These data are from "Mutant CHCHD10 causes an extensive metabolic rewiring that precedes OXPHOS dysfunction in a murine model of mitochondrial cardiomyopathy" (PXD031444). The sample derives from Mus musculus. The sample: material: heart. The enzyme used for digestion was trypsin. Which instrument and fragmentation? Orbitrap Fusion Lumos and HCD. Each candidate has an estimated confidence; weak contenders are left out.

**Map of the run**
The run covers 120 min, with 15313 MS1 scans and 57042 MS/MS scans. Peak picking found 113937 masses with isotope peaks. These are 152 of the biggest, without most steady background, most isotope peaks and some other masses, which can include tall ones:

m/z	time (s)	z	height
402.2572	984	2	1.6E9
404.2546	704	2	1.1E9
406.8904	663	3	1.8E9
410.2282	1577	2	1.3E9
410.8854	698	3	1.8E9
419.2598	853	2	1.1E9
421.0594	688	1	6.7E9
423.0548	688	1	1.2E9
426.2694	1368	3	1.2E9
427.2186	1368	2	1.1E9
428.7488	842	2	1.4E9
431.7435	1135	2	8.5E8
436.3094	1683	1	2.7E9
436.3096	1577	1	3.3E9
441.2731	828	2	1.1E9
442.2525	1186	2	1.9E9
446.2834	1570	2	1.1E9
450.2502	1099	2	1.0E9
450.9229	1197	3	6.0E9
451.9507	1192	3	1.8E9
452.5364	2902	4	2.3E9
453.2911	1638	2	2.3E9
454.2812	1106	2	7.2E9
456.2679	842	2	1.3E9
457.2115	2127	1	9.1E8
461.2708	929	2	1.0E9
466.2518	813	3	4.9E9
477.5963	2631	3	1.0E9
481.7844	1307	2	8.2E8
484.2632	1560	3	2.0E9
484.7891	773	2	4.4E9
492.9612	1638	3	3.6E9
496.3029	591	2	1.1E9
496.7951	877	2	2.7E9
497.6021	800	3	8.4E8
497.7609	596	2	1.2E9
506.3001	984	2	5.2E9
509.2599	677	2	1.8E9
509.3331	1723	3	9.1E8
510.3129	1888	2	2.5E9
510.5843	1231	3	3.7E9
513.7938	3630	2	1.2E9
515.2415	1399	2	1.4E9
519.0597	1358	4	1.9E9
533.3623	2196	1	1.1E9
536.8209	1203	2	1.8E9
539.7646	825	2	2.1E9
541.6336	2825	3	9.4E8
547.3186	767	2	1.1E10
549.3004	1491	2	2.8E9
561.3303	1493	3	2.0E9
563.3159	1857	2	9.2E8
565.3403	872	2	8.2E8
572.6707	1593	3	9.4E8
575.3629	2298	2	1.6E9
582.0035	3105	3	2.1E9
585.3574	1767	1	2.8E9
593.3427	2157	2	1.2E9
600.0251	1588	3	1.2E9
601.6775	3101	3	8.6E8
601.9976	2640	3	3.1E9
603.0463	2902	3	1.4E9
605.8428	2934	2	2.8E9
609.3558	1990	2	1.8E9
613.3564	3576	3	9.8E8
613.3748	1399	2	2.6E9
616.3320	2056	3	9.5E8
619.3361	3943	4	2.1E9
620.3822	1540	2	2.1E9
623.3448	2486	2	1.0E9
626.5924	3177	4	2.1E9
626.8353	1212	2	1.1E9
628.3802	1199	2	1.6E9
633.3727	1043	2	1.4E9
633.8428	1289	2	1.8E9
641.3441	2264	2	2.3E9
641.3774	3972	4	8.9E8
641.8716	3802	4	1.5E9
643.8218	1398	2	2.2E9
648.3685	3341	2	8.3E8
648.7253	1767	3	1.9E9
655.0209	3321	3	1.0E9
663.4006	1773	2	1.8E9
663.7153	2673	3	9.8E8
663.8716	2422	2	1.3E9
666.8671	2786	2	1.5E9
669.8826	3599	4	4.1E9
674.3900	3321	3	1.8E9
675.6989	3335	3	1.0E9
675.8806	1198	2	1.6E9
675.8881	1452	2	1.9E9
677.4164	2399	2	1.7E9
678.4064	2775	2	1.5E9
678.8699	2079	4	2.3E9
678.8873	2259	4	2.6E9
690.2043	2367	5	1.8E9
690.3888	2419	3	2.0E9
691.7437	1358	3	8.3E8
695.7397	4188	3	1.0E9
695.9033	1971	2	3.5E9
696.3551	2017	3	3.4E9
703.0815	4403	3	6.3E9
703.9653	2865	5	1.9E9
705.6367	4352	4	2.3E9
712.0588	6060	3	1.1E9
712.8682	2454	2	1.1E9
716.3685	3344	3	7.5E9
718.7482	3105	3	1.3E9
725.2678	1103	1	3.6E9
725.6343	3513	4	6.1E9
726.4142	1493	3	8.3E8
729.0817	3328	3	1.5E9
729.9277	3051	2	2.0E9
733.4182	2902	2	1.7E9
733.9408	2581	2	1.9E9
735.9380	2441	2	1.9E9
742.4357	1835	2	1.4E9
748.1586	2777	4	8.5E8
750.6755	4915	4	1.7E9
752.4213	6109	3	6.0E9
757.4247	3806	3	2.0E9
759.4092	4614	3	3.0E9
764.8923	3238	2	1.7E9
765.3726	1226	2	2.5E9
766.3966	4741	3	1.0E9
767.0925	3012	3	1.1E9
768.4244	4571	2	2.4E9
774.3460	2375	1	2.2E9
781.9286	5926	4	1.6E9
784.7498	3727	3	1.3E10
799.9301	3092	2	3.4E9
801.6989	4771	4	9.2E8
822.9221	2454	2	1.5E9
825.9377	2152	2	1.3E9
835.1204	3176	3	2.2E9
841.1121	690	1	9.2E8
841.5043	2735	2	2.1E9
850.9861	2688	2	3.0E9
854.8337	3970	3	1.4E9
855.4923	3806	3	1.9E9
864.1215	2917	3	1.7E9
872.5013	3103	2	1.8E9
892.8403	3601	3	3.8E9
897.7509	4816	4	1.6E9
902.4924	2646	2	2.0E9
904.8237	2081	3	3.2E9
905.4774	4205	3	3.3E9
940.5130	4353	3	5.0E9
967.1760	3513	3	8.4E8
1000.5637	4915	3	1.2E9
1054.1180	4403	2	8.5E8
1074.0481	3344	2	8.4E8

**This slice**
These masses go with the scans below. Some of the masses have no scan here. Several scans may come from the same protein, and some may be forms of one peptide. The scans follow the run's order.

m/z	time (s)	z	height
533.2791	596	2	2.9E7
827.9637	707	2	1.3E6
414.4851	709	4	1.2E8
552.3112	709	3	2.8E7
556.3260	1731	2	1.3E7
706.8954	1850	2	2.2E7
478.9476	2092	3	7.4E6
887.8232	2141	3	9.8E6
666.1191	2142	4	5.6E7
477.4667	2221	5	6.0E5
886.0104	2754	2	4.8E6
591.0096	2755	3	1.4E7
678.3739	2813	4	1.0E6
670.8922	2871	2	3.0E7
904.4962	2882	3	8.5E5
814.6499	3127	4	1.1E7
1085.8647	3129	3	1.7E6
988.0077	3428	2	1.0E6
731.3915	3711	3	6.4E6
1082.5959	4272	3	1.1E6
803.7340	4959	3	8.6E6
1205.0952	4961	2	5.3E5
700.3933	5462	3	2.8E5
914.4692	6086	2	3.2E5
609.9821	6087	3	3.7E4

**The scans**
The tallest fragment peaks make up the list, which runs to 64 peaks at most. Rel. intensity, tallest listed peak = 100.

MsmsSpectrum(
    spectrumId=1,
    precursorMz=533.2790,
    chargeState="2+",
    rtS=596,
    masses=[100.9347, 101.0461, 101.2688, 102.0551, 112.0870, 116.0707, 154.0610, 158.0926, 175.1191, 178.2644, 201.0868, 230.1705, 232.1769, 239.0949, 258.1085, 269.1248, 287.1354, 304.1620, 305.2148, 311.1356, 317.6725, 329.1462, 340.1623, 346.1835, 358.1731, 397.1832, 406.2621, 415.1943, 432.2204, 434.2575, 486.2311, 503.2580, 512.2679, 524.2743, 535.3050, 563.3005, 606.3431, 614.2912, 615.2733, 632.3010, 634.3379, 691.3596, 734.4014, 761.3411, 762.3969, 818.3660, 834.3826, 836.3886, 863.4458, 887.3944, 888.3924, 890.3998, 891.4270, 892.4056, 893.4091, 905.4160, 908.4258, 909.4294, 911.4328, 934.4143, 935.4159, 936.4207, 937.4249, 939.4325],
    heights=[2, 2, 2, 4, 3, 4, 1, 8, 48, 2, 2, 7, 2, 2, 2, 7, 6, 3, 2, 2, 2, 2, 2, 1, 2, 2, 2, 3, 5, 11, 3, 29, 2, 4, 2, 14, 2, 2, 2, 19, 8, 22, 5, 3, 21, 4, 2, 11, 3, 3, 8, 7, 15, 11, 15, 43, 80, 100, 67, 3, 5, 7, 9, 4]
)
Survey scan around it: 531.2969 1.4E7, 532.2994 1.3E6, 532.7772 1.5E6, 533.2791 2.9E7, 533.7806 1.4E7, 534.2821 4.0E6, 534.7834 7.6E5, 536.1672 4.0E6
Putative peptide: [TMTpro]-EEAGAER (confidence 99%)
Protein: Protein unc-45 homolog B (Unc45b, Q8CGY6)
Matched peaks: 175.1191 -> y1, 503.2580 -> y5, 691.3596 -> b4, 762.3969 -> b5, 632.3010 -> y6, 563.3005 -> b2, 434.2575 -> b1, 634.3379 -> b3, 158.0926 -> y1-NH3, 287.1354 -> y2-NH3, 734.4014 -> a5, 432.2204 -> y4, 524.2743 -> precursor-H2O 2+, 102.0551 -> immonium E, 112.0870 -> immonium R-NH3, 415.1943 -> y4-NH3, 486.2311 -> y5-NH3, 304.1620 -> y2, 358.1731 -> y3-NH3, 535.3050 -> a2, 406.2621 -> a1, 305.2148 -> tag ion, 258.1085 -> internal EAG, 614.2912 -> y6-H2O, 606.3431 -> a3, 615.2733 -> y6-NH3, 329.1462 -> internal EAGA

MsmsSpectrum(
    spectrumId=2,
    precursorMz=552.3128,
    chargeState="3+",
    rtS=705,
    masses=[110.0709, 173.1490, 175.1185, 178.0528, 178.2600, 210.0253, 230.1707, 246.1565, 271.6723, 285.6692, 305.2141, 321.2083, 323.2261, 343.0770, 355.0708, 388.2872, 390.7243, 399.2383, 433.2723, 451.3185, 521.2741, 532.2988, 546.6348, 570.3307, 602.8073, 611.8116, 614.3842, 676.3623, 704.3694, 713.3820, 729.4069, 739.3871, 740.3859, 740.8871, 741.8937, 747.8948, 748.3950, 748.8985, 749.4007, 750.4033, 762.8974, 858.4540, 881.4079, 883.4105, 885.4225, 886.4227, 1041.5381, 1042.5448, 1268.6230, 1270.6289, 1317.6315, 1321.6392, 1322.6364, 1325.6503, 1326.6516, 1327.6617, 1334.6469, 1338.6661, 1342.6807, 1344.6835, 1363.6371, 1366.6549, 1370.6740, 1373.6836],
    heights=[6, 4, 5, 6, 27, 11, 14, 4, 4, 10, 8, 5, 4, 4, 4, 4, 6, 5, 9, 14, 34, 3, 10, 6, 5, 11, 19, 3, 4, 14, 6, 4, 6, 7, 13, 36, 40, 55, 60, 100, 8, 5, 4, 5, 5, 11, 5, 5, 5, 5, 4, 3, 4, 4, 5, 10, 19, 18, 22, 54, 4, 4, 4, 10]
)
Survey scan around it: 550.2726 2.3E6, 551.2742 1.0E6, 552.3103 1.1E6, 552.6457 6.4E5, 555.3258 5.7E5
Putative peptide: [TMTpro]-GAHAREDYK[TMTpro] (confidence 99%)
Protein: Succinate dehydrogenase [ubiquinone] flavoprotein subunit, mitochondrial (Sdha, Q8K2B3)
Matched peaks: 521.2741 -> b7 2+, 614.3842 -> y2, 451.3185 -> y1, 285.6692 -> b3 2+, 546.6348 -> precursor-NH3 3+, 433.2723 -> b2, 305.2141 -> tag ion, 390.7243 -> b5-NH3 2+, 729.4069 -> y3, 110.0709 -> immonium H, 570.3307 -> b3, 1042.5448 -> b7 isotope, 858.4540 -> y4, 399.2383 -> b5 2+, 602.8073 -> b8 2+, 1041.5381 -> b7

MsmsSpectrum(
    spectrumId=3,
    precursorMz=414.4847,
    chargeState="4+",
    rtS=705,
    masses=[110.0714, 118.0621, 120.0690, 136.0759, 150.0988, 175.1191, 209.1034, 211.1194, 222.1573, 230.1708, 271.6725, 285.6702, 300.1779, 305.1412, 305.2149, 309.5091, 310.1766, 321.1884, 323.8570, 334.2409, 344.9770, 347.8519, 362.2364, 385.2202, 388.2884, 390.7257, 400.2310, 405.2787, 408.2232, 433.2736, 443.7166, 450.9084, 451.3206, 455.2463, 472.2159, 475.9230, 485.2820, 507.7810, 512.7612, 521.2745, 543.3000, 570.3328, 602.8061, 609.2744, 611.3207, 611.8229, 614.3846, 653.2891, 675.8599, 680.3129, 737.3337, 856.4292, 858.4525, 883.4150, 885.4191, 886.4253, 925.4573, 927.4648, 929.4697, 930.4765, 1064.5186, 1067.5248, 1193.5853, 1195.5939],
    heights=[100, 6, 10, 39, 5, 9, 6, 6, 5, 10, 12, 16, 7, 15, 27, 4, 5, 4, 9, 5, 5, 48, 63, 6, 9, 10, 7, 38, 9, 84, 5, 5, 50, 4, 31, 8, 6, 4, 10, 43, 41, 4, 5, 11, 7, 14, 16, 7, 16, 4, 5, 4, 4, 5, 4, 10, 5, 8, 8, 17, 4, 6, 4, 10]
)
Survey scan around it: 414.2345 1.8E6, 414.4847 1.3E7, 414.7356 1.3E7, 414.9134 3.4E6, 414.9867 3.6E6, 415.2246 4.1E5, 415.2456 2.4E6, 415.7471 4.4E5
The same neutral mass as scan 2, at another charge and at about the same time. Recurring here: scan 2's b2, b3, b3 2+, b7 2+, b8 2+, y1, y2 and y4.
Putative peptide: [TMTpro]-GAHAREDYK[TMTpro] (confidence 99%)
Protein: Succinate dehydrogenase [ubiquinone] flavoprotein subunit, mitochondrial (Sdha, Q8K2B3)
Matched peaks: 110.0714 -> immonium H, 433.2736 -> b2, 362.2364 -> b1, 451.3206 -> y1, 347.8519 -> b7 3+, 521.2745 -> b7 2+, 543.3000 -> y6 2+, 136.0759 -> immonium Y, 405.2787 -> a2, 472.2159 -> internal ARED, 305.2149 -> tag ion, 614.3846 -> y2, 285.6702 -> b3 2+, 390.7257 -> b5-NH3 2+, 512.7612 -> b7-NH3 2+, 408.2232 -> y7 3+, 209.1034 -> internal AH, 334.2409 -> a1, 602.8061 -> b8 2+, 321.1884 -> b4 2+, 507.7810 -> y5 2+, 455.2463 -> b6-NH3 2+, 570.3328 -> b3, 309.5091 -> b6 3+, 858.4525 -> y4

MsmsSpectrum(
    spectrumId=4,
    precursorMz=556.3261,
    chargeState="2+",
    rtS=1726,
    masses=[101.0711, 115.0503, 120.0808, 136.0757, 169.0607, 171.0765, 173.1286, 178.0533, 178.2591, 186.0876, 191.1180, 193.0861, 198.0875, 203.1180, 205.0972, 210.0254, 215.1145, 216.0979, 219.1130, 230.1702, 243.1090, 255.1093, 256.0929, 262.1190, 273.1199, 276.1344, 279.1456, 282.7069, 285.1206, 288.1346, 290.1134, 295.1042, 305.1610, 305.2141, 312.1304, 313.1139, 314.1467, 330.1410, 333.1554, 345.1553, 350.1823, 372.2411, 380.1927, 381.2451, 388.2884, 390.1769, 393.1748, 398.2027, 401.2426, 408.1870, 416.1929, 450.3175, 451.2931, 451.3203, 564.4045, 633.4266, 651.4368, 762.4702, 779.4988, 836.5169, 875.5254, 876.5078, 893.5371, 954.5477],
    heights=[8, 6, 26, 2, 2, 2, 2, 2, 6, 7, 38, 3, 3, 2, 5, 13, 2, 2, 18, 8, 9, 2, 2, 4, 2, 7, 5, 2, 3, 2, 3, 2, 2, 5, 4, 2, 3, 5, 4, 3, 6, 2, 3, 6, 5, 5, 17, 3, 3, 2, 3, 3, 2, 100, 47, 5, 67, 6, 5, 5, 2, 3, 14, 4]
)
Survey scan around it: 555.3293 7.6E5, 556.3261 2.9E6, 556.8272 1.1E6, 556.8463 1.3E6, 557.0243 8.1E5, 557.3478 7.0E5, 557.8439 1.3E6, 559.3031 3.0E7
Putative peptide: AFGGQSLK[TMTpro] (confidence 99%)
Protein: Succinate dehydrogenase [ubiquinone] flavoprotein subunit, mitochondrial (Sdha, Q8K2B3)
Matched peaks: 451.3203 -> y1, 651.4368 -> y3, 564.4045 -> y2, 191.1180 -> a2, 120.0808 -> immonium F, 219.1130 -> b2, 893.5371 -> y6, 243.1090 -> internal GGQ, 101.0711 -> immonium Q, 276.1344 -> b3, 186.0876 -> internal GQ, 115.0503 -> internal GG, 381.2451 -> y4-H2O 2+, 762.4702 -> y4-NH3, 305.2141 -> tag ion, 779.4988 -> y4, 836.5169 -> y5, 390.1769 -> internal FGGQ, 205.0972 -> internal FG, 633.4266 -> y3-H2O, 330.1410 -> internal GGQS, 333.1554 -> b4, 262.1190 -> internal FGG, 876.5078 -> y6-NH3, 198.0875 -> internal QS-H2O, 305.1610 -> a4, 255.1093 -> internal GQS-H2O, 216.0979 -> internal QS, 273.1199 -> internal GQS, 875.5254 -> y6-H2O

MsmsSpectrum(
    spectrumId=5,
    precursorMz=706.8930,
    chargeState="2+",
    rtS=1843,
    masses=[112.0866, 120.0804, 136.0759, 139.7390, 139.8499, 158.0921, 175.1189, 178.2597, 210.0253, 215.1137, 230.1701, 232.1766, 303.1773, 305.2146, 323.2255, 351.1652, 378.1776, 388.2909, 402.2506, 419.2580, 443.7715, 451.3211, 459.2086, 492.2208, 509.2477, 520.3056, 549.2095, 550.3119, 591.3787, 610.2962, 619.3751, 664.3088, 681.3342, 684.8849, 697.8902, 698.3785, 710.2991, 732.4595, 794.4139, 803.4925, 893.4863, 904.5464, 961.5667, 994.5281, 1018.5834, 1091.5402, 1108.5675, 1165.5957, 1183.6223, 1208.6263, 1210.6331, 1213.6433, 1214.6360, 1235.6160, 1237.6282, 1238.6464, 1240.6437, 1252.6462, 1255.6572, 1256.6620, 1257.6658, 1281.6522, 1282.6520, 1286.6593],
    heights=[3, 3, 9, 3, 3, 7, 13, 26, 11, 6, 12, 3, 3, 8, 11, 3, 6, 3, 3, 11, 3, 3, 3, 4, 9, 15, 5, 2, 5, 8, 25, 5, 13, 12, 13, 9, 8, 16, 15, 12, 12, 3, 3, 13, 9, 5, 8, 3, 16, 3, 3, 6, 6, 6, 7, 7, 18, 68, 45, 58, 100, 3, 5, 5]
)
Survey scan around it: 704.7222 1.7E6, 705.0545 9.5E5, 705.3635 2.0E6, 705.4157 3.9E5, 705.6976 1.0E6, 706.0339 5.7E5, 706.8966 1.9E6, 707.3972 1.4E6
Putative peptide: [TMTpro]-NTVIATGGYGR (confidence 99%)
Protein: Succinate dehydrogenase [ubiquinone] flavoprotein subunit, mitochondrial (Sdha, Q8K2B3)
Matched peaks: 619.3751 -> b3, 732.4595 -> b4, 794.4139 -> y8, 520.3056 -> b2, 697.8902 -> precursor-H2O 2+, 994.5281 -> y10, 175.1189 -> y1, 681.3342 -> y7, 803.4925 -> b5, 893.4863 -> y9, 419.2580 -> b1, 509.2477 -> y5, 136.0759 -> immonium Y, 698.3785 -> precursor-NH3 2+, 1018.5834 -> b8, 305.2146 -> tag ion, 610.2962 -> y6, 158.0921 -> y1-NH3, 378.1776 -> y3-NH3, 215.1137 -> y2-NH3, 591.3787 -> a3, 664.3088 -> y7-NH3, 492.2208 -> y5-NH3, 112.0866 -> immonium R-NH3, 904.5464 -> b6, 961.5667 -> b7

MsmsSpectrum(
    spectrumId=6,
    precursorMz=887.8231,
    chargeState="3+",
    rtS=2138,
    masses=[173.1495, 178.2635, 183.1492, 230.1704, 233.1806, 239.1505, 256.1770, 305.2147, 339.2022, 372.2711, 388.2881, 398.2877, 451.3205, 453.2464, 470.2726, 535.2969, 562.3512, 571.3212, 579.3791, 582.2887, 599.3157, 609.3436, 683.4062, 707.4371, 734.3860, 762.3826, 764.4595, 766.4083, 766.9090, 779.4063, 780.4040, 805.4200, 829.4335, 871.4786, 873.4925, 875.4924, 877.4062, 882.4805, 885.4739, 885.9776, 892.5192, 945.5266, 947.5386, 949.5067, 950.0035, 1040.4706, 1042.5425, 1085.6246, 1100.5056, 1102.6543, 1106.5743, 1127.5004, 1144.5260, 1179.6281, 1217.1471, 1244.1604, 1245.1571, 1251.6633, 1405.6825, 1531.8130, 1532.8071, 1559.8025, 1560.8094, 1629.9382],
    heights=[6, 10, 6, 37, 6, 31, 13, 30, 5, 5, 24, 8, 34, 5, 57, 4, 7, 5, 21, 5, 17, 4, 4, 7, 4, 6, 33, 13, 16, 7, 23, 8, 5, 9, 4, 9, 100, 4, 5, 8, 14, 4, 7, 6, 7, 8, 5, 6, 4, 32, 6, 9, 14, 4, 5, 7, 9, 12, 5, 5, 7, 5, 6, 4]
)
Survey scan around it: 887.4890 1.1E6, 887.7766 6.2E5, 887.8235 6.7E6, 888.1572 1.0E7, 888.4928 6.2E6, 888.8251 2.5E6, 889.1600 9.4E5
Putative peptide: VRVDEYDYSK[TMTpro]PIQGQQK[TMTpro] (confidence 99%)
Protein: Succinate dehydrogenase [ubiquinone] flavoprotein subunit, mitochondrial (Sdha, Q8K2B3)
Matched peaks: 877.4062 -> b7, 470.2726 -> b4, 451.3205 -> y1, 764.4595 -> y4, 1102.6543 -> y7, 239.1505 -> b2-NH3, 305.2147 -> tag ion, 780.4040 -> b10 2+, 579.3791 -> y2, 599.3157 -> b5, 892.5192 -> y5, 256.1770 -> b2, 1127.5004 -> b9, 875.4924 -> y5-NH3, 885.9776 -> b12 2+ isotope, 1040.4706 -> b8, 1532.8071 -> a10 isotope, 562.3512 -> y2-NH3, 950.0035 -> b13 2+ isotope, 707.4371 -> y3, 762.3826 -> b6, 1560.8094 -> b10 isotope, 1085.6246 -> y7-NH3, 949.5067 -> b13 2+, 582.2887 -> b5-NH3, 885.4739 -> b12 2+, 1531.8130 -> a10, 571.3212 -> a5, 339.2022 -> internal PIQ, 1559.8025 -> b10, 453.2464 -> b4-NH3, 683.4062 -> internal YSK[TMTpro], 734.3860 -> a6

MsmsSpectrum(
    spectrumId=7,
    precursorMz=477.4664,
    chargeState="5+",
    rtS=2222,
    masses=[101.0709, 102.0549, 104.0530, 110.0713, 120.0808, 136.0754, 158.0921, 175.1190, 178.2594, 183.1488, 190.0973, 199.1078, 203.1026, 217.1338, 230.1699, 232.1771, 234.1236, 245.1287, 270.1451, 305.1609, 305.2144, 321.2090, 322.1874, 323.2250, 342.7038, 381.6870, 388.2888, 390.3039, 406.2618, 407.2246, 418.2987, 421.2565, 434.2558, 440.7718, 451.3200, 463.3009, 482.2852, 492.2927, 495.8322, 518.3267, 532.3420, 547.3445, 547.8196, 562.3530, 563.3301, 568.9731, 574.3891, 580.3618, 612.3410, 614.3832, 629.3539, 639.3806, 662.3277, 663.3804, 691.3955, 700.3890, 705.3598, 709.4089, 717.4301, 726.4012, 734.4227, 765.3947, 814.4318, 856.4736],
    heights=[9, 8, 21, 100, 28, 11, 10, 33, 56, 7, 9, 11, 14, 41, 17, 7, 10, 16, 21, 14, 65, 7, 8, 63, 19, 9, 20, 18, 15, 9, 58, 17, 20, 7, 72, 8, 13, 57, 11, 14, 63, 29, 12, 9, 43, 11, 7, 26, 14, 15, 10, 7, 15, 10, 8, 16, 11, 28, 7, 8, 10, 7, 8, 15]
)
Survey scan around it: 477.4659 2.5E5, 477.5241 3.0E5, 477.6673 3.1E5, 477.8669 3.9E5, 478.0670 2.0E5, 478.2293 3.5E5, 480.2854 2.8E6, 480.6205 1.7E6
Putative peptide: [TMTpro]-LNMQK[TMTpro]SMQNHAAVFR (confidence 99%)
Protein: Succinate dehydrogenase [ubiquinone] flavoprotein subunit, mitochondrial (Sdha, Q8K2B3)
Matched peaks: 110.0713 -> immonium H, 305.2144 -> tag ion, 532.3420 -> b2, 418.2987 -> b1, 492.2927 -> y4, 563.3301 -> y5, 175.1190 -> y1, 120.0808 -> immonium F, 104.0530 -> immonium M, 390.3039 -> a1, 421.2565 -> y3, 700.3890 -> y6, 305.1609 -> y2-NH3, 663.3804 -> b3, 158.0921 -> y1-NH3, 101.0709 -> immonium Q, 322.1874 -> y2, 814.4318 -> y7

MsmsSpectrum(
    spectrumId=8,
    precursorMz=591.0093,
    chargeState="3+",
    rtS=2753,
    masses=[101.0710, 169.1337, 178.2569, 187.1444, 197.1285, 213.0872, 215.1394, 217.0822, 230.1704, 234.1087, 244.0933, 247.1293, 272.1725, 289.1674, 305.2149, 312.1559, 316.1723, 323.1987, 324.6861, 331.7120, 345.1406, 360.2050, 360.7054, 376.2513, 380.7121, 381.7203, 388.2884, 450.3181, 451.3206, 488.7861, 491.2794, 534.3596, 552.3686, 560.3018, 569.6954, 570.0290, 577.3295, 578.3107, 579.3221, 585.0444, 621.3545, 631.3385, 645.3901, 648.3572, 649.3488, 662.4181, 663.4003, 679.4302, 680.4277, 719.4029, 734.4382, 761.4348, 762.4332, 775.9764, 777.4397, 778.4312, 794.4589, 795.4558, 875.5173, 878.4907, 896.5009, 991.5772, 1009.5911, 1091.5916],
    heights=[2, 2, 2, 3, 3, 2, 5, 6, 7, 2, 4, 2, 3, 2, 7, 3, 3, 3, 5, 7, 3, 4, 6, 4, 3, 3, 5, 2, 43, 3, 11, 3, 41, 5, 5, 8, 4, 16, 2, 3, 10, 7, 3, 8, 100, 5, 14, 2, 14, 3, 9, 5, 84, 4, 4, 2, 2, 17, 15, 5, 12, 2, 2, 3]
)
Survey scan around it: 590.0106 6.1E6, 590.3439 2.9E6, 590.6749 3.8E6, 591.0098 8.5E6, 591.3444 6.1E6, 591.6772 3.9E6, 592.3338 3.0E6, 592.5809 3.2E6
Putative peptide: [TMTpro]-ADSAILTDQTK[TMTpro] (confidence 99%)
Protein: Protein unc-45 homolog B (Unc45b, Q8CGY6)
Matched peaks: 649.3488 -> b4, 762.4332 -> b5, 451.3206 -> y1, 552.3686 -> y2, 795.4558 -> y4, 578.3107 -> b3, 875.5173 -> b6, 680.4277 -> y3, 663.4003 -> y3-NH3, 896.5009 -> y5, 491.2794 -> b2, 621.3545 -> a4, 734.4382 -> a5, 305.2149 -> tag ion, 331.7120 -> y3-H2O 2+, 631.3385 -> b4-H2O, 217.0822 -> internal TD, 215.1394 -> internal LT, 560.3018 -> b3-H2O, 878.4907 -> y5-H2O, 662.4181 -> y3-H2O, 244.0933 -> internal DQ, 376.2513 -> b1, 777.4397 -> y4-H2O, 345.1406 -> internal TDQ, 1091.5916 -> b8, 534.3596 -> y2-H2O, 197.1285 -> internal LT-H2O, 187.1444 -> internal LT-CO, 101.0710 -> immonium Q, 1009.5911 -> y6, 991.5772 -> y6-H2O, 778.4312 -> y4-NH3

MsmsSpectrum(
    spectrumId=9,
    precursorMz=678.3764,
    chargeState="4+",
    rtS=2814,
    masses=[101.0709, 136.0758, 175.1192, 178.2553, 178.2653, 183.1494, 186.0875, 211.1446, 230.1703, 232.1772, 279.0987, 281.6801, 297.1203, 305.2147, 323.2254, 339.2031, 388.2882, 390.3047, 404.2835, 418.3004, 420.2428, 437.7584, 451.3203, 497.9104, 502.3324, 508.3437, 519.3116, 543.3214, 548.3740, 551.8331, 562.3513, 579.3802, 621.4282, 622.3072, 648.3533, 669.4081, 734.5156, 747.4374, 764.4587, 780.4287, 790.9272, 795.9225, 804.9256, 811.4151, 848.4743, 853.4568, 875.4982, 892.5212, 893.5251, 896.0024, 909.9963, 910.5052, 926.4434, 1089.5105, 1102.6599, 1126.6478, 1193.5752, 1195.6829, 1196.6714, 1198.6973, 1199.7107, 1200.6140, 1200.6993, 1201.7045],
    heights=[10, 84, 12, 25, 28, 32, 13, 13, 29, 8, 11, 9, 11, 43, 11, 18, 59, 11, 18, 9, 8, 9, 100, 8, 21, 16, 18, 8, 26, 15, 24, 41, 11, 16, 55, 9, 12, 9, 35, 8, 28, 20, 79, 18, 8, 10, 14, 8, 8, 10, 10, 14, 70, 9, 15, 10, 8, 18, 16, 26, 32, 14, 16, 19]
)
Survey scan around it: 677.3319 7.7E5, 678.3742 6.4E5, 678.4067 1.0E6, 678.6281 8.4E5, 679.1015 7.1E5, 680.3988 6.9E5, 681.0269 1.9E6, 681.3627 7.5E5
Relative to scan 6, the neutral mass is about 49.03 Da heavier. Shared peaks include scan 6's y1, y2, y4, y5 and y7. Moved by the same mass: scan 6's b4 to 519.3116 (b2 here), b5 to 648.3533 (b3 here), b6 to 811.4151 (b4 here), b7 to 926.4434 (b5 here), b8 to 1089.5105 (b6 here).
Putative peptide: [TMTpro]-VDEYDYSK[TMTpro]PIQGQQK[TMTpro] (confidence 99%)
Protein: Succinate dehydrogenase [ubiquinone] flavoprotein subunit, mitochondrial (Sdha, Q8K2B3)
Matched peaks: 451.3203 -> y1, 136.0758 -> immonium Y, 804.9256 -> b8 2+, 926.4434 -> b5, 648.3533 -> b3, 305.2147 -> tag ion, 579.3802 -> y2, 764.4587 -> y4, 183.1494 -> internal PI-CO, 562.3513 -> y2-NH3, 795.9225 -> b8-H2O 2+, 404.2835 -> b1, 519.3116 -> b2, 339.2031 -> internal PIQ, 811.4151 -> b4, 1102.6599 -> y7, 551.8331 -> y7 2+, 910.5052 -> b10 2+ isotope, 875.4982 -> y5-NH3, 211.1446 -> internal PI, 186.0875 -> internal QG, 279.0987 -> internal YD, 101.0709 -> immonium Q, 853.4568 -> b9 2+, 909.9963 -> b10 2+, 281.6801 -> y2-NH3 2+, 747.4374 -> y4-NH3, 1089.5105 -> b6, 543.3214 -> y7-NH3 2+, 893.5251 -> y5 isotope, 892.5212 -> y5

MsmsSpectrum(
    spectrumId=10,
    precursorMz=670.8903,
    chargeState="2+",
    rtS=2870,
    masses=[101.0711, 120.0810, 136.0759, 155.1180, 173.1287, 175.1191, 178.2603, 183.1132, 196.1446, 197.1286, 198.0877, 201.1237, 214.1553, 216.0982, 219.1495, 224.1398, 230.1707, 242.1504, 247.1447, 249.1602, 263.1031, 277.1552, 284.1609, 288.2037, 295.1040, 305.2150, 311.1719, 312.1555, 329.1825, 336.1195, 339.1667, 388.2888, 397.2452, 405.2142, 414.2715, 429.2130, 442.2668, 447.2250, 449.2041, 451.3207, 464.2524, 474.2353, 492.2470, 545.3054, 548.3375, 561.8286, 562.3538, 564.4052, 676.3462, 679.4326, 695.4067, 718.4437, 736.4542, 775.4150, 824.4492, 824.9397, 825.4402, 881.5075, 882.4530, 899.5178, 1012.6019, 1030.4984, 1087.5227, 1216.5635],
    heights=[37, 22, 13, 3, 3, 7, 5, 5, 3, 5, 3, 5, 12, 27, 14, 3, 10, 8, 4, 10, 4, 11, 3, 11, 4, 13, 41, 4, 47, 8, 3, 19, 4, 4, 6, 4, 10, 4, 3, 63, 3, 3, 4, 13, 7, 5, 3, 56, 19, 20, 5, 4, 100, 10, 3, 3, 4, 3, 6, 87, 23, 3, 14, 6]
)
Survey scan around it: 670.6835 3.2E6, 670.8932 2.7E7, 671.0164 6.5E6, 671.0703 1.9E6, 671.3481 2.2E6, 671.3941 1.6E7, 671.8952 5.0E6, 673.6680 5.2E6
Putative peptide: ISQLYGDLK[TMTpro] (confidence 99%)
Protein: Succinate dehydrogenase [ubiquinone] flavoprotein subunit, mitochondrial (Sdha, Q8K2B3)
Matched peaks: 736.4542 -> y4, 899.5178 -> y5, 451.3207 -> y1, 564.4052 -> y2, 329.1825 -> b3, 311.1719 -> b3-H2O, 101.0711 -> immonium Q, 216.0982 -> internal SQ, 1012.6019 -> y6, 679.4326 -> y3, 305.2150 -> tag ion, 136.0759 -> immonium Y, 214.1553 -> internal QL-CO, 277.1552 -> internal LY, 249.1602 -> internal LY-CO, 442.2668 -> b4, 336.1195 -> internal YGD, 242.1504 -> internal QL, 414.2715 -> a4, 201.1237 -> b2, 183.1132 -> b2-H2O, 561.8286 -> y7-H2O 2+, 492.2470 -> internal SQLY, 718.4437 -> y4-H2O, 312.1555 -> b3-NH3, 405.2142 -> internal QLY, 173.1287 -> a2, 198.0877 -> internal SQ-H2O, 881.5075 -> y5-H2O, 449.2041 -> internal LYGD

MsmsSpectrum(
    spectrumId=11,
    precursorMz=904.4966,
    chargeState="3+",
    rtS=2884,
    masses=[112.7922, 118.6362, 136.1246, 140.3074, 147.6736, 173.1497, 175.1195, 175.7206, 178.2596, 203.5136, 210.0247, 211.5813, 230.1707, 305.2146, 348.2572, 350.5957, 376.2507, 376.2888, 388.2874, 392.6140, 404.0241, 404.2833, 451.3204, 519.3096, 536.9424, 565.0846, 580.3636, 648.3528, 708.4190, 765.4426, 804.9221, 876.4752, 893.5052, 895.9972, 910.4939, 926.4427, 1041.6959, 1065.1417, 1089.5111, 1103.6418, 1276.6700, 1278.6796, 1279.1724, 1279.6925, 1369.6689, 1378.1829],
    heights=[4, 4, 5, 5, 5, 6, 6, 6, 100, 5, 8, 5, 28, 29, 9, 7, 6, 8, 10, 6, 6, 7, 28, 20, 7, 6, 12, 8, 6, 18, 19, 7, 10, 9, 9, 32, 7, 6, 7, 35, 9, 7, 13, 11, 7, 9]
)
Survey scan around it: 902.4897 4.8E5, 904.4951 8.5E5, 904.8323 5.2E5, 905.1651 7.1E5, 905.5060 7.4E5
Relative to scan 9, the neutral mass is about 0.99 Da heavier. Shared peaks include scan 9's b1, b2, b3, b5, b6, b8 2+ and y1. Moved by the same mass: scan 9's y2 to 580.3636, y4 to 765.4426, y5 to 893.5052, y7 to 1103.6418.
Putative peptide: [TMTpro]-VDEYDYSK[TMTpro]PIQGQQ[Deamidated]K[TMTpro] (confidence 95%)
Protein: Succinate dehydrogenase [ubiquinone] flavoprotein subunit, mitochondrial (Sdha, Q8K2B3)
Matched peaks: 1103.6418 -> y7, 926.4427 -> b5, 305.2146 -> tag ion, 451.3204 -> y1, 519.3096 -> b2, 804.9221 -> b8 2+, 765.4426 -> y4, 580.3636 -> y2, 893.5052 -> y5, 376.2888 -> a1, 648.3528 -> b3, 876.4752 -> y5-NH3, 404.2833 -> b1, 1089.5111 -> b6, 708.4190 -> y3

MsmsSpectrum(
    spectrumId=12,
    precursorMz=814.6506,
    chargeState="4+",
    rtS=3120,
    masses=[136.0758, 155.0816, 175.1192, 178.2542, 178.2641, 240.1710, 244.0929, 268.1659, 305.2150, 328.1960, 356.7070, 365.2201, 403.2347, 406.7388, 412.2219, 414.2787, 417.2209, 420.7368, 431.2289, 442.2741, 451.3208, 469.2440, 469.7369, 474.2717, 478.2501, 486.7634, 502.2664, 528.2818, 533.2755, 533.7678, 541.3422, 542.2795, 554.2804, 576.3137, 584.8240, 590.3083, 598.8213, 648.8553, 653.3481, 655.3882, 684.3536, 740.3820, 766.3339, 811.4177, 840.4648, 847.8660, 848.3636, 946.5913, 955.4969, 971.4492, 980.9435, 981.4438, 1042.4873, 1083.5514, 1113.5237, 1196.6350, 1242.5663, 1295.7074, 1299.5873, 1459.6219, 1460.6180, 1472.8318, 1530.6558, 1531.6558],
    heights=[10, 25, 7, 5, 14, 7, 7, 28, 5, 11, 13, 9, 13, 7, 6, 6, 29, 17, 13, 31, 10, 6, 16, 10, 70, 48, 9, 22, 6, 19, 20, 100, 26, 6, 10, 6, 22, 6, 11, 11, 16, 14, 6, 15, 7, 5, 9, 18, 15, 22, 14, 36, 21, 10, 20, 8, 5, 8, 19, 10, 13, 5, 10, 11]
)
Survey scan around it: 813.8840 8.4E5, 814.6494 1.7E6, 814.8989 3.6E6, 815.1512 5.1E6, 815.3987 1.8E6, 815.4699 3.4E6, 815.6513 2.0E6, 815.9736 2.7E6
Putative peptide: [TMTpro]-HVNGQDQIVPGLYAC[Carbamidomethyl]GEAAC[Carbamidomethyl]ASVHGANR (confidence 99%)
Protein: Succinate dehydrogenase [ubiquinone] flavoprotein subunit, mitochondrial (Sdha, Q8K2B3)
Matched peaks: 542.2795 -> b7 2+, 478.2501 -> b6 2+, 442.2741 -> b1, 417.2209 -> y4, 268.1659 -> internal PGL, 554.2804 -> y5, 155.0816 -> internal PG, 598.8213 -> b8 2+, 971.4492 -> y9, 1042.4873 -> y10, 541.3422 -> b2, 1113.5237 -> y11, 1299.5873 -> y13, 533.7678 -> b7-NH3 2+, 420.7368 -> b5 2+, 469.7369 -> b6-NH3 2+, 955.4969 -> b6, 811.4177 -> y8, 980.9435 -> y19 2+, 740.3820 -> y7, 356.7070 -> b4 2+, 1460.6180 -> y14 isotope, 431.2289 -> internal PGLY, 1531.6558 -> y15 isotope, 653.3481 -> y6, 328.1960 -> b3 2+, 655.3882 -> b3, 1530.6558 -> y15, 1083.5514 -> b7, 136.0758 -> immonium Y, 1459.6219 -> y14, 502.2664 -> internal PGLYA, 1196.6350 -> b8, 1295.7074 -> b9, 244.0929 -> internal QD, 840.4648 -> b5, 175.1192 -> y1, 533.2755 -> b7-H2O 2+, 590.3083 -> b8-NH3 2+, 469.2440 -> b6-H2O 2+, 414.2787 -> a1, 412.2219 -> b5-NH3 2+, 1242.5663 -> y12, 305.2150 -> tag ion

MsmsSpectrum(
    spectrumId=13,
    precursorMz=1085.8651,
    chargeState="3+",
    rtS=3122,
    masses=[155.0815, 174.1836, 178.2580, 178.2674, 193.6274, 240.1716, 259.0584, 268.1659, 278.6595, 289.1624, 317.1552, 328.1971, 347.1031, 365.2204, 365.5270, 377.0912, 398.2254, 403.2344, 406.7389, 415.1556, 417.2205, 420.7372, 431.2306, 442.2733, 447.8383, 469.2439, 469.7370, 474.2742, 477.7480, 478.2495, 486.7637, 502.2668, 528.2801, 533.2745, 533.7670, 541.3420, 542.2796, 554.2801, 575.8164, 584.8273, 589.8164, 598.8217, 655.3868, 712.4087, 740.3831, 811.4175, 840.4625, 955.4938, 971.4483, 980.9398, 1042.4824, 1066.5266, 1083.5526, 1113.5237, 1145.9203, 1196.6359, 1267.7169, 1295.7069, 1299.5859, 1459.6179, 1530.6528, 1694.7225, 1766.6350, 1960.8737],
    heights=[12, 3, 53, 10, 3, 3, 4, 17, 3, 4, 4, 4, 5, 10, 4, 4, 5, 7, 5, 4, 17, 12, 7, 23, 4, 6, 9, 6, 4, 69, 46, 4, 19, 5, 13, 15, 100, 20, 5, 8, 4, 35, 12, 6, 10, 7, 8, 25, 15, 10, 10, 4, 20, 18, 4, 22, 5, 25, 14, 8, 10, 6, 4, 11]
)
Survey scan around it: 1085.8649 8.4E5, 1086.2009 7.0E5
Same neutral mass as scan 12, at another charge and at about the same time. The peaks in common include that scan's y8, y9, y10, y11, y13, y14, y15 and y19 2+.
Putative peptide: [TMTpro]-HVNGQDQIVPGLYAC[Carbamidomethyl]GEAAC[Carbamidomethyl]ASVHGANR (confidence 99%)
Protein: Succinate dehydrogenase [ubiquinone] flavoprotein subunit, mitochondrial (Sdha, Q8K2B3)
Matched peaks: 542.2796 -> b7 2+, 478.2495 -> b6 2+, 598.8217 -> b8 2+, 955.4938 -> b6, 1295.7069 -> b9, 442.2733 -> b1, 1196.6359 -> b8, 554.2801 -> y5, 1083.5526 -> b7, 1113.5237 -> y11, 417.2205 -> y4, 268.1659 -> internal PGL, 971.4483 -> y9, 541.3420 -> b2, 1299.5859 -> y13, 533.7670 -> b7-NH3 2+, 155.0815 -> internal PG, 655.3868 -> b3, 420.7372 -> b5 2+, 1960.8737 -> y19, 1042.4824 -> y10, 1530.6528 -> y15, 980.9398 -> y19 2+, 740.3831 -> y7, 469.7370 -> b6-NH3 2+, 1459.6179 -> y14, 840.4625 -> b5, 811.4175 -> y8, 431.2306 -> internal PGLY, 712.4087 -> b4, 469.2439 -> b6-H2O 2+, 347.1031 -> internal C[Carbamidomethyl]GE, 533.2745 -> b7-H2O 2+, 1267.7169 -> a9, 328.1971 -> b3 2+, 502.2668 -> internal PGLYA, 289.1624 -> y2, 1066.5266 -> b7-NH3, 415.1556 -> internal NGQD, 589.8164 -> b8-H2O 2+

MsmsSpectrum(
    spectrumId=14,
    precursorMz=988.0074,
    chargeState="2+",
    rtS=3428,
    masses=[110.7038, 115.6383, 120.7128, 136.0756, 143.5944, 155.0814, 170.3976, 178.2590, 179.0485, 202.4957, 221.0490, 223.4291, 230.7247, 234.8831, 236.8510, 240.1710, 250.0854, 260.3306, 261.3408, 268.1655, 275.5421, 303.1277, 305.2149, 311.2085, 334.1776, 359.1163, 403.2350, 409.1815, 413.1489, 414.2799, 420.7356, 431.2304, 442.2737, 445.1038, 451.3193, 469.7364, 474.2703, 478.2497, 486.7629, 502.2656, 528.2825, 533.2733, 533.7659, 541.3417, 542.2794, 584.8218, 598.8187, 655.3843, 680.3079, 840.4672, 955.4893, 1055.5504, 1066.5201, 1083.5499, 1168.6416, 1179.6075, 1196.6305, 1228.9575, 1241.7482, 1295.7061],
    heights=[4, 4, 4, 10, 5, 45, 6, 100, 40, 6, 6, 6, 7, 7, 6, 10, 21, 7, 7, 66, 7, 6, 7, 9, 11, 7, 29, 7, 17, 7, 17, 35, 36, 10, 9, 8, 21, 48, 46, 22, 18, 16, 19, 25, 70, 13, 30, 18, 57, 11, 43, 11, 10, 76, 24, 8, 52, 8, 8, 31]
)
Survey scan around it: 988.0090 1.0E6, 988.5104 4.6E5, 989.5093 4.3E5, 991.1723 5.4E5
Against scan 12, this peptide measures about 1280.57 Da lighter. The peaks in common include that scan's b3, b5, b6, b7, b7 2+, b8, b8 2+ and b9. Shifted by that mass: that scan's y14 to 179.0485 (y1 here), y15 to 250.0854 (y2 here).
Putative peptide: [TMTpro]-HVNGQDQIVPGLYAC[Carbamidomethyl] (confidence 99%)
Protein: Succinate dehydrogenase [ubiquinone] flavoprotein subunit, mitochondrial (Sdha, Q8K2B3)
Matched peaks: 1083.5499 -> b7, 542.2794 -> b7 2+, 268.1655 -> internal PGL, 680.3079 -> y6, 1196.6305 -> b8, 155.0814 -> internal PG, 955.4893 -> b6, 179.0485 -> y1, 442.2737 -> b1, 431.2304 -> internal PGLY, 1295.7061 -> b9, 598.8187 -> b8 2+, 541.3417 -> b2, 1168.6416 -> a8, 502.2656 -> internal PGLYA, 250.0854 -> y2, 533.7659 -> b7-NH3 2+, 655.3843 -> b3, 413.1489 -> y3, 533.2733 -> b7-H2O 2+, 1055.5504 -> a7, 840.4672 -> b5, 334.1776 -> internal GLY, 1066.5201 -> b7-NH3, 136.0756 -> immonium Y, 1179.6075 -> b8-NH3, 414.2799 -> a1, 305.2149 -> tag ion

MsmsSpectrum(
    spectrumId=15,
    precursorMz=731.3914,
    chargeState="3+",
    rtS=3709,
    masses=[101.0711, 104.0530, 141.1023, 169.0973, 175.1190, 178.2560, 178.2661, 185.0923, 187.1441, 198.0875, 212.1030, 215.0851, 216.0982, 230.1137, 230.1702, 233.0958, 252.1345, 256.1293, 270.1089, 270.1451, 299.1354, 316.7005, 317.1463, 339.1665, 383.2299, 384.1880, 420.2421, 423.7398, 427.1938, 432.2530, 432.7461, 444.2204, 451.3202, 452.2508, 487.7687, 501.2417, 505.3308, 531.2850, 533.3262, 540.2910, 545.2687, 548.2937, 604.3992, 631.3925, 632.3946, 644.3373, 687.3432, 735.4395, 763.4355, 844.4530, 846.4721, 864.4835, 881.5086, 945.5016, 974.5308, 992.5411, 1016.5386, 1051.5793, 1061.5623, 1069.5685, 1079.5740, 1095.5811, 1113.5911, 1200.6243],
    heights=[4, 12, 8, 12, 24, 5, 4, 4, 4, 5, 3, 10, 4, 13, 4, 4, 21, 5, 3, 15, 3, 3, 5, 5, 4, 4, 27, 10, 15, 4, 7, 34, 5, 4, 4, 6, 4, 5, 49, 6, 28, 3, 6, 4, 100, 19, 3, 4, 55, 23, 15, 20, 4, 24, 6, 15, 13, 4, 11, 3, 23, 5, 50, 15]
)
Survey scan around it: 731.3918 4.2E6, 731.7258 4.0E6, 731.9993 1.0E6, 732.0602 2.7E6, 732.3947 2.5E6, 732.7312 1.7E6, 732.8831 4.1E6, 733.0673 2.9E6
Putative peptide: [TMTpro]-DIVMTQSPATLSVTPGDR (confidence 99%)
Protein: B2 12-1 anti-human butyrylcholinesterase (BChE) light chain variable region (A0A0M4KPD8)
Matched peaks: 632.3946 -> b3, 763.4355 -> b4, 1113.5911 -> y11, 533.3262 -> b2, 444.2204 -> y4, 545.2687 -> y5, 420.2421 -> b1, 945.5016 -> y9, 175.1190 -> y1, 1079.5740 -> b7, 844.4530 -> y8, 252.1345 -> internal PAT-H2O, 864.4835 -> b5, 644.3373 -> y6, 992.5411 -> b6, 427.1938 -> y4-NH3, 1200.6243 -> y12, 846.4721 -> b5-H2O, 270.1451 -> internal PAT, 230.1137 -> internal TQ, 1016.5386 -> y10, 169.0973 -> internal PA, 104.0530 -> immonium M, 1061.5623 -> b7-H2O, 215.0851 -> internal MT-H2O, 141.1023 -> internal PA-CO, 604.3992 -> a3, 974.5308 -> b6-H2O, 1095.5811 -> y11-H2O, 317.1463 -> internal TQS, 198.0875 -> internal QS-H2O, 256.1293 -> internal SPA, 505.3308 -> a2, 101.0711 -> immonium Q, 233.0958 -> internal MT, 185.0923 -> internal SP, 384.1880 -> internal QSPA, 735.4395 -> a4, 216.0982 -> internal QS, 1051.5793 -> a7, 383.2299 -> internal PATL, 212.1030 -> internal TQ-H2O, 548.2937 -> y11-H2O 2+, 299.1354 -> internal TQS-H2O, 270.1089 -> internal PGD

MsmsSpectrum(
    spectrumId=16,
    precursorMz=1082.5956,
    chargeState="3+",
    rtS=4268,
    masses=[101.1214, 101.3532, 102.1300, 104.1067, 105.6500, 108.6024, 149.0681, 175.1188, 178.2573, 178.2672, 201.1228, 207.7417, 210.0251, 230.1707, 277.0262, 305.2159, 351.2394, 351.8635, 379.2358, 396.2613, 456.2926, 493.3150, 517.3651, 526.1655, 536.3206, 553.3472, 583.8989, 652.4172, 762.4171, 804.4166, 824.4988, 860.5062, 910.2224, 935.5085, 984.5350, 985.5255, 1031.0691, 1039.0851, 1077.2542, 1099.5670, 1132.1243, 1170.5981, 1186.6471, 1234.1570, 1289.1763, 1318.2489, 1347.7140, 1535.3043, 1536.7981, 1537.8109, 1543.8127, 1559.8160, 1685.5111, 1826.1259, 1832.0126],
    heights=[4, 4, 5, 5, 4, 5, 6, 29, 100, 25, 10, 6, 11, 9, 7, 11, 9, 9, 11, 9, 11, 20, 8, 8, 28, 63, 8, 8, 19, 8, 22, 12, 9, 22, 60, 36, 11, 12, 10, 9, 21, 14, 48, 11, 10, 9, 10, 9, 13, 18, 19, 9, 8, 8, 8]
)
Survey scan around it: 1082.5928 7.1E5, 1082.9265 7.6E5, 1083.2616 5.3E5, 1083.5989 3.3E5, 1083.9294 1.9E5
Putative peptide: VTLEYRPVIDK[TMTpro]TLNEADC[Carbamidomethyl]ATVPPAIR (confidence 99%)
Protein: Succinate dehydrogenase [ubiquinone] flavoprotein subunit, mitochondrial (Sdha, Q8K2B3)
Matched peaks: 553.3472 -> y5, 984.5350 -> y9, 1186.6471 -> b10, 175.1188 -> y1, 536.3206 -> b9 2+, 824.4988 -> y8, 762.4171 -> b6, 1170.5981 -> y11, 860.5062 -> b12 2+, 305.2159 -> tag ion, 1234.1570 -> y20-NH3 2+, 456.2926 -> y4, 379.2358 -> internal PPAI, 1289.1763 -> b20-NH3 2+, 201.1228 -> b2, 1099.5670 -> y10, 652.4172 -> y6

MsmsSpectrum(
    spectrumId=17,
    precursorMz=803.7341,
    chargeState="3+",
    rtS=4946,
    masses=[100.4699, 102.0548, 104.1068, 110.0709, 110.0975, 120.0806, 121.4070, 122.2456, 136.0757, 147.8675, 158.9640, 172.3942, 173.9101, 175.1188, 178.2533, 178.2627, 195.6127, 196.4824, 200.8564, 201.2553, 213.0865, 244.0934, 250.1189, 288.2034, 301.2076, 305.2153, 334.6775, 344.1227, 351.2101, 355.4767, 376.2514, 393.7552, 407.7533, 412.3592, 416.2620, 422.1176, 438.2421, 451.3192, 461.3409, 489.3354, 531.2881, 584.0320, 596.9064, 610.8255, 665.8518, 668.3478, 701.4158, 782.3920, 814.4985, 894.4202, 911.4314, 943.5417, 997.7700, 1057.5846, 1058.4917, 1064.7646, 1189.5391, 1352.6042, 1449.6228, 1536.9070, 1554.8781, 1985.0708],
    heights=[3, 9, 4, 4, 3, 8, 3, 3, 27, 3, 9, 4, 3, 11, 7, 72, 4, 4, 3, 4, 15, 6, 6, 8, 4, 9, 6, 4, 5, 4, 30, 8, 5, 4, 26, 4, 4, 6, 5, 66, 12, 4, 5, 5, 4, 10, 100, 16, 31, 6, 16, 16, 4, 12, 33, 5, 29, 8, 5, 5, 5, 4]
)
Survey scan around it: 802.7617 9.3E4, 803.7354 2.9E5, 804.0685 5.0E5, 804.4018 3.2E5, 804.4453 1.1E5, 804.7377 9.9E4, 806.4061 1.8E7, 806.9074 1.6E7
Putative peptide: [TMTpro]-ALPDIENYMFENHDQLR (confidence 99%)
Protein: Protein unc-45 homolog B (Unc45b, Q8CGY6)
Matched peaks: 701.4158 -> b4, 489.3354 -> b2, 1058.4917 -> y8, 814.4985 -> b5, 376.2514 -> b1, 1189.5391 -> y9, 136.0757 -> immonium Y, 416.2620 -> y3, 911.4314 -> y7, 943.5417 -> b6, 782.3920 -> y6, 213.0865 -> internal PD, 1057.5846 -> b7, 531.2881 -> y4, 175.1188 -> y1, 668.3478 -> y5, 102.0548 -> immonium E, 305.2153 -> tag ion, 288.2034 -> y2, 1352.6042 -> y10, 120.0806 -> immonium F, 334.6775 -> y5 2+, 244.0934 -> internal EN, 1449.6228 -> y11-NH3, 461.3409 -> a2, 110.0709 -> immonium H

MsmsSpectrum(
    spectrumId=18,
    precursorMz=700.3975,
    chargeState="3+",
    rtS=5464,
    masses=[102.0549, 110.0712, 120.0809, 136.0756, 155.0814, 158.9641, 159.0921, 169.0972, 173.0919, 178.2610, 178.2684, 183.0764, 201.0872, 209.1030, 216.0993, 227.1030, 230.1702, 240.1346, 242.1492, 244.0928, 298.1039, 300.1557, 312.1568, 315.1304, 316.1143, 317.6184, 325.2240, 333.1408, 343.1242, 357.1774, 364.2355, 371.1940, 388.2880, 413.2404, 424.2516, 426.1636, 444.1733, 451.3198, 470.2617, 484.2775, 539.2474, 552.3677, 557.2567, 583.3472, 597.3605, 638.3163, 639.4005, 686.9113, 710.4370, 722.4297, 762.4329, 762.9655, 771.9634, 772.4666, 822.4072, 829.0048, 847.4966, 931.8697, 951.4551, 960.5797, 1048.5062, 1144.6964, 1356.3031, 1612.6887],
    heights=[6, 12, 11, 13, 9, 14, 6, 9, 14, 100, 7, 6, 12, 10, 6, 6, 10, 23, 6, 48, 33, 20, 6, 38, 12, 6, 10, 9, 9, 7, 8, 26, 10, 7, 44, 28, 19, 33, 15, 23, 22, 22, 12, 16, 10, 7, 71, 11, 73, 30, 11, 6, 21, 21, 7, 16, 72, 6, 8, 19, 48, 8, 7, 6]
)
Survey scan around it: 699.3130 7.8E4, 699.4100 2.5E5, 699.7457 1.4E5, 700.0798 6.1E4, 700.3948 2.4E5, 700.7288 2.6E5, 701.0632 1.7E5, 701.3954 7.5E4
Putative peptide: EADQLVAVEALIHASTK[TMTpro] (confidence 99%)
Protein: Protein unc-45 homolog B (Unc45b, Q8CGY6)
Matched peaks: 710.4370 -> y4, 847.4966 -> y5, 639.4005 -> y3, 244.0928 -> internal DQ, 424.2516 -> y5 2+, 315.1304 -> internal ADQ, 451.3198 -> y1, 298.1039 -> b3-H2O, 722.4297 -> y11 2+, 426.1636 -> b4-H2O, 371.1940 -> internal AVEA, 539.2474 -> b5-H2O, 552.3677 -> y2, 772.4666 -> y12 2+ isotope, 771.9634 -> y12 2+, 300.1557 -> internal AVE, 444.1733 -> b4, 960.5797 -> y6, 173.0919 -> a2, 557.2567 -> b5, 316.1143 -> b3, 110.0712 -> immonium H, 201.0872 -> b2, 686.9113 -> y10 2+, 209.1030 -> internal HA, 1144.6964 -> y8, 364.2355 -> internal LIH, 357.1774 -> internal DQL, 638.3163 -> b6-H2O, 413.2404 -> internal VEAL, 762.9655 -> y12-H2O 2+, 102.0549 -> a1, 242.1492 -> internal QL, 216.0993 -> internal DQ-CO, 183.0764 -> b2-H2O

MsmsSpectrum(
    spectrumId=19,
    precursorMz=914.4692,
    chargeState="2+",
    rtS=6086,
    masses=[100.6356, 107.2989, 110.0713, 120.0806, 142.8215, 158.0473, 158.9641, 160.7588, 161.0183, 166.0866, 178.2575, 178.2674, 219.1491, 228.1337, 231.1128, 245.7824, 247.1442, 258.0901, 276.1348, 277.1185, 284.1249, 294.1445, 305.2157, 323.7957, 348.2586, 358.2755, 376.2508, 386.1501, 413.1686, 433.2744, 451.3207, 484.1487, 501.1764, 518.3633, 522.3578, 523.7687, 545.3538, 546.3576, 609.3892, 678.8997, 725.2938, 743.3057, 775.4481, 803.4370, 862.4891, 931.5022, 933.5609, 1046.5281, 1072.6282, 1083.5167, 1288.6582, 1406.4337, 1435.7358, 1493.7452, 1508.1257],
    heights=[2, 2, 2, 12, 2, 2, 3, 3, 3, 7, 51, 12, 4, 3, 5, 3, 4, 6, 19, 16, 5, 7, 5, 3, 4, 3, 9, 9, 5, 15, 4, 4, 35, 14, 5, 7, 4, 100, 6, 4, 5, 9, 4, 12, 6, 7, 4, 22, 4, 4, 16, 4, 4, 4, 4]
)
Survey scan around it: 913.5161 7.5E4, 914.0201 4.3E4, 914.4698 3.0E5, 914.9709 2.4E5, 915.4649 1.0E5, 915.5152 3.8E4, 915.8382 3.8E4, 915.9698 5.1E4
Putative peptide: [TMTpro]-AGLPC[Carbamidomethyl]QDLEFVQF (confidence 99%)
Protein: Succinate dehydrogenase [ubiquinone] flavoprotein subunit, mitochondrial (Sdha, Q8K2B3)
Matched peaks: 546.3576 -> b3, 501.1764 -> internal PC[Carbamidomethyl]QD, 1046.5281 -> b7, 276.1348 -> y2-H2O, 277.1185 -> y2-NH3, 1288.6582 -> b9, 433.2744 -> b2, 518.3633 -> a3, 803.4370 -> b5, 120.0806 -> immonium F, 386.1501 -> internal PC[Carbamidomethyl]Q, 376.2508 -> b1, 743.3057 -> internal PC[Carbamidomethyl]QDLE, 931.5022 -> b6, 294.1445 -> y2, 166.0866 -> y1, 258.0901 -> internal PC[Carbamidomethyl], 305.2157 -> tag ion, 1435.7358 -> b10, 219.1491 -> internal FV-CO, 247.1442 -> internal FV, 775.4481 -> a5, 348.2586 -> a1, 228.1337 -> internal VQ

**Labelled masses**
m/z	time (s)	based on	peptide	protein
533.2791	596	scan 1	[TMTpro]-EEAGAER	Unc45b
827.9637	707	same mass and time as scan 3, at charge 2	[TMTpro]-GAHAREDYK[TMTpro]	Sdha
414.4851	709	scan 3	[TMTpro]-GAHAREDYK[TMTpro]	Sdha
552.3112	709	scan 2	[TMTpro]-GAHAREDYK[TMTpro]	Sdha
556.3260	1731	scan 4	AFGGQSLK[TMTpro]	Sdha
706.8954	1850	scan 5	[TMTpro]-NTVIATGGYGR	Sdha
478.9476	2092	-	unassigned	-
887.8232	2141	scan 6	VRVDEYDYSK[TMTpro]PIQGQQK[TMTpro]	Sdha
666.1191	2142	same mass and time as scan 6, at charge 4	VRVDEYDYSK[TMTpro]PIQGQQK[TMTpro]	Sdha
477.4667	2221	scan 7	[TMTpro]-LNMQK[TMTpro]SMQNHAAVFR	Sdha
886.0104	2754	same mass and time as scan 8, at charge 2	[TMTpro]-ADSAILTDQTK[TMTpro]	Unc45b
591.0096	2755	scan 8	[TMTpro]-ADSAILTDQTK[TMTpro]	Unc45b
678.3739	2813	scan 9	[TMTpro]-VDEYDYSK[TMTpro]PIQGQQK[TMTpro]	Sdha
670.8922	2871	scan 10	ISQLYGDLK[TMTpro]	Sdha
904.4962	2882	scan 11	[TMTpro]-VDEYDYSK[TMTpro]PIQGQQ[Deamidated]K[TMTpro]	Sdha
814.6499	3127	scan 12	[TMTpro]-HVNGQDQIVPGLYAC[Carbamidomethyl]GEAAC[Carbamidomethyl]ASVHGANR	Sdha
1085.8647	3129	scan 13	[TMTpro]-HVNGQDQIVPGLYAC[Carbamidomethyl]GEAAC[Carbamidomethyl]ASVHGANR	Sdha
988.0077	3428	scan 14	[TMTpro]-HVNGQDQIVPGLYAC[Carbamidomethyl]	Sdha
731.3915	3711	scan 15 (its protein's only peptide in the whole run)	[TMTpro]-DIVMTQSPATLSVTPGDR	B2 12-1 anti-human butyrylcholinesterase (BChE) light chain variable region (A0A0M4KPD8) (rests on one peptide)
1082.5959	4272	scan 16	VTLEYRPVIDK[TMTpro]TLNEADC[Carbamidomethyl]ATVPPAIR	Sdha
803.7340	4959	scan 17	[TMTpro]-ALPDIENYMFENHDQLR	Unc45b
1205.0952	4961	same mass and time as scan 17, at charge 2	[TMTpro]-ALPDIENYMFENHDQLR	Unc45b
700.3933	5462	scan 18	EADQLVAVEALIHASTK[TMTpro]	Unc45b
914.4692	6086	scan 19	[TMTpro]-AGLPC[Carbamidomethyl]QDLEFVQF	Sdha
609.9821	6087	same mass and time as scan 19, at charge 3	[TMTpro]-AGLPC[Carbamidomethyl]QDLEFVQF	Sdha

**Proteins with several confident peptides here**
- Scans 1, 8, 17 and 18: 4 peptides of Protein unc-45 homolog B (Unc45b, Q8CGY6). These scans cover residues 168-174, 435-451, 640-650 and 762-778 of its 931 residues.
- Scans 2, 3, 4, 5, 6, 7, 9, 10, 11, 12, 13, 14, 16 and 19: 11 peptides of Succinate dehydrogenase [ubiquinone] flavoprotein subunit, mitochondrial (Sdha, Q8K2B3). These scans cover residues 172-179, 251-261, 283-295, 424-451, 513-527, 539-547, 590-615 and 637-662 of its 664 residues.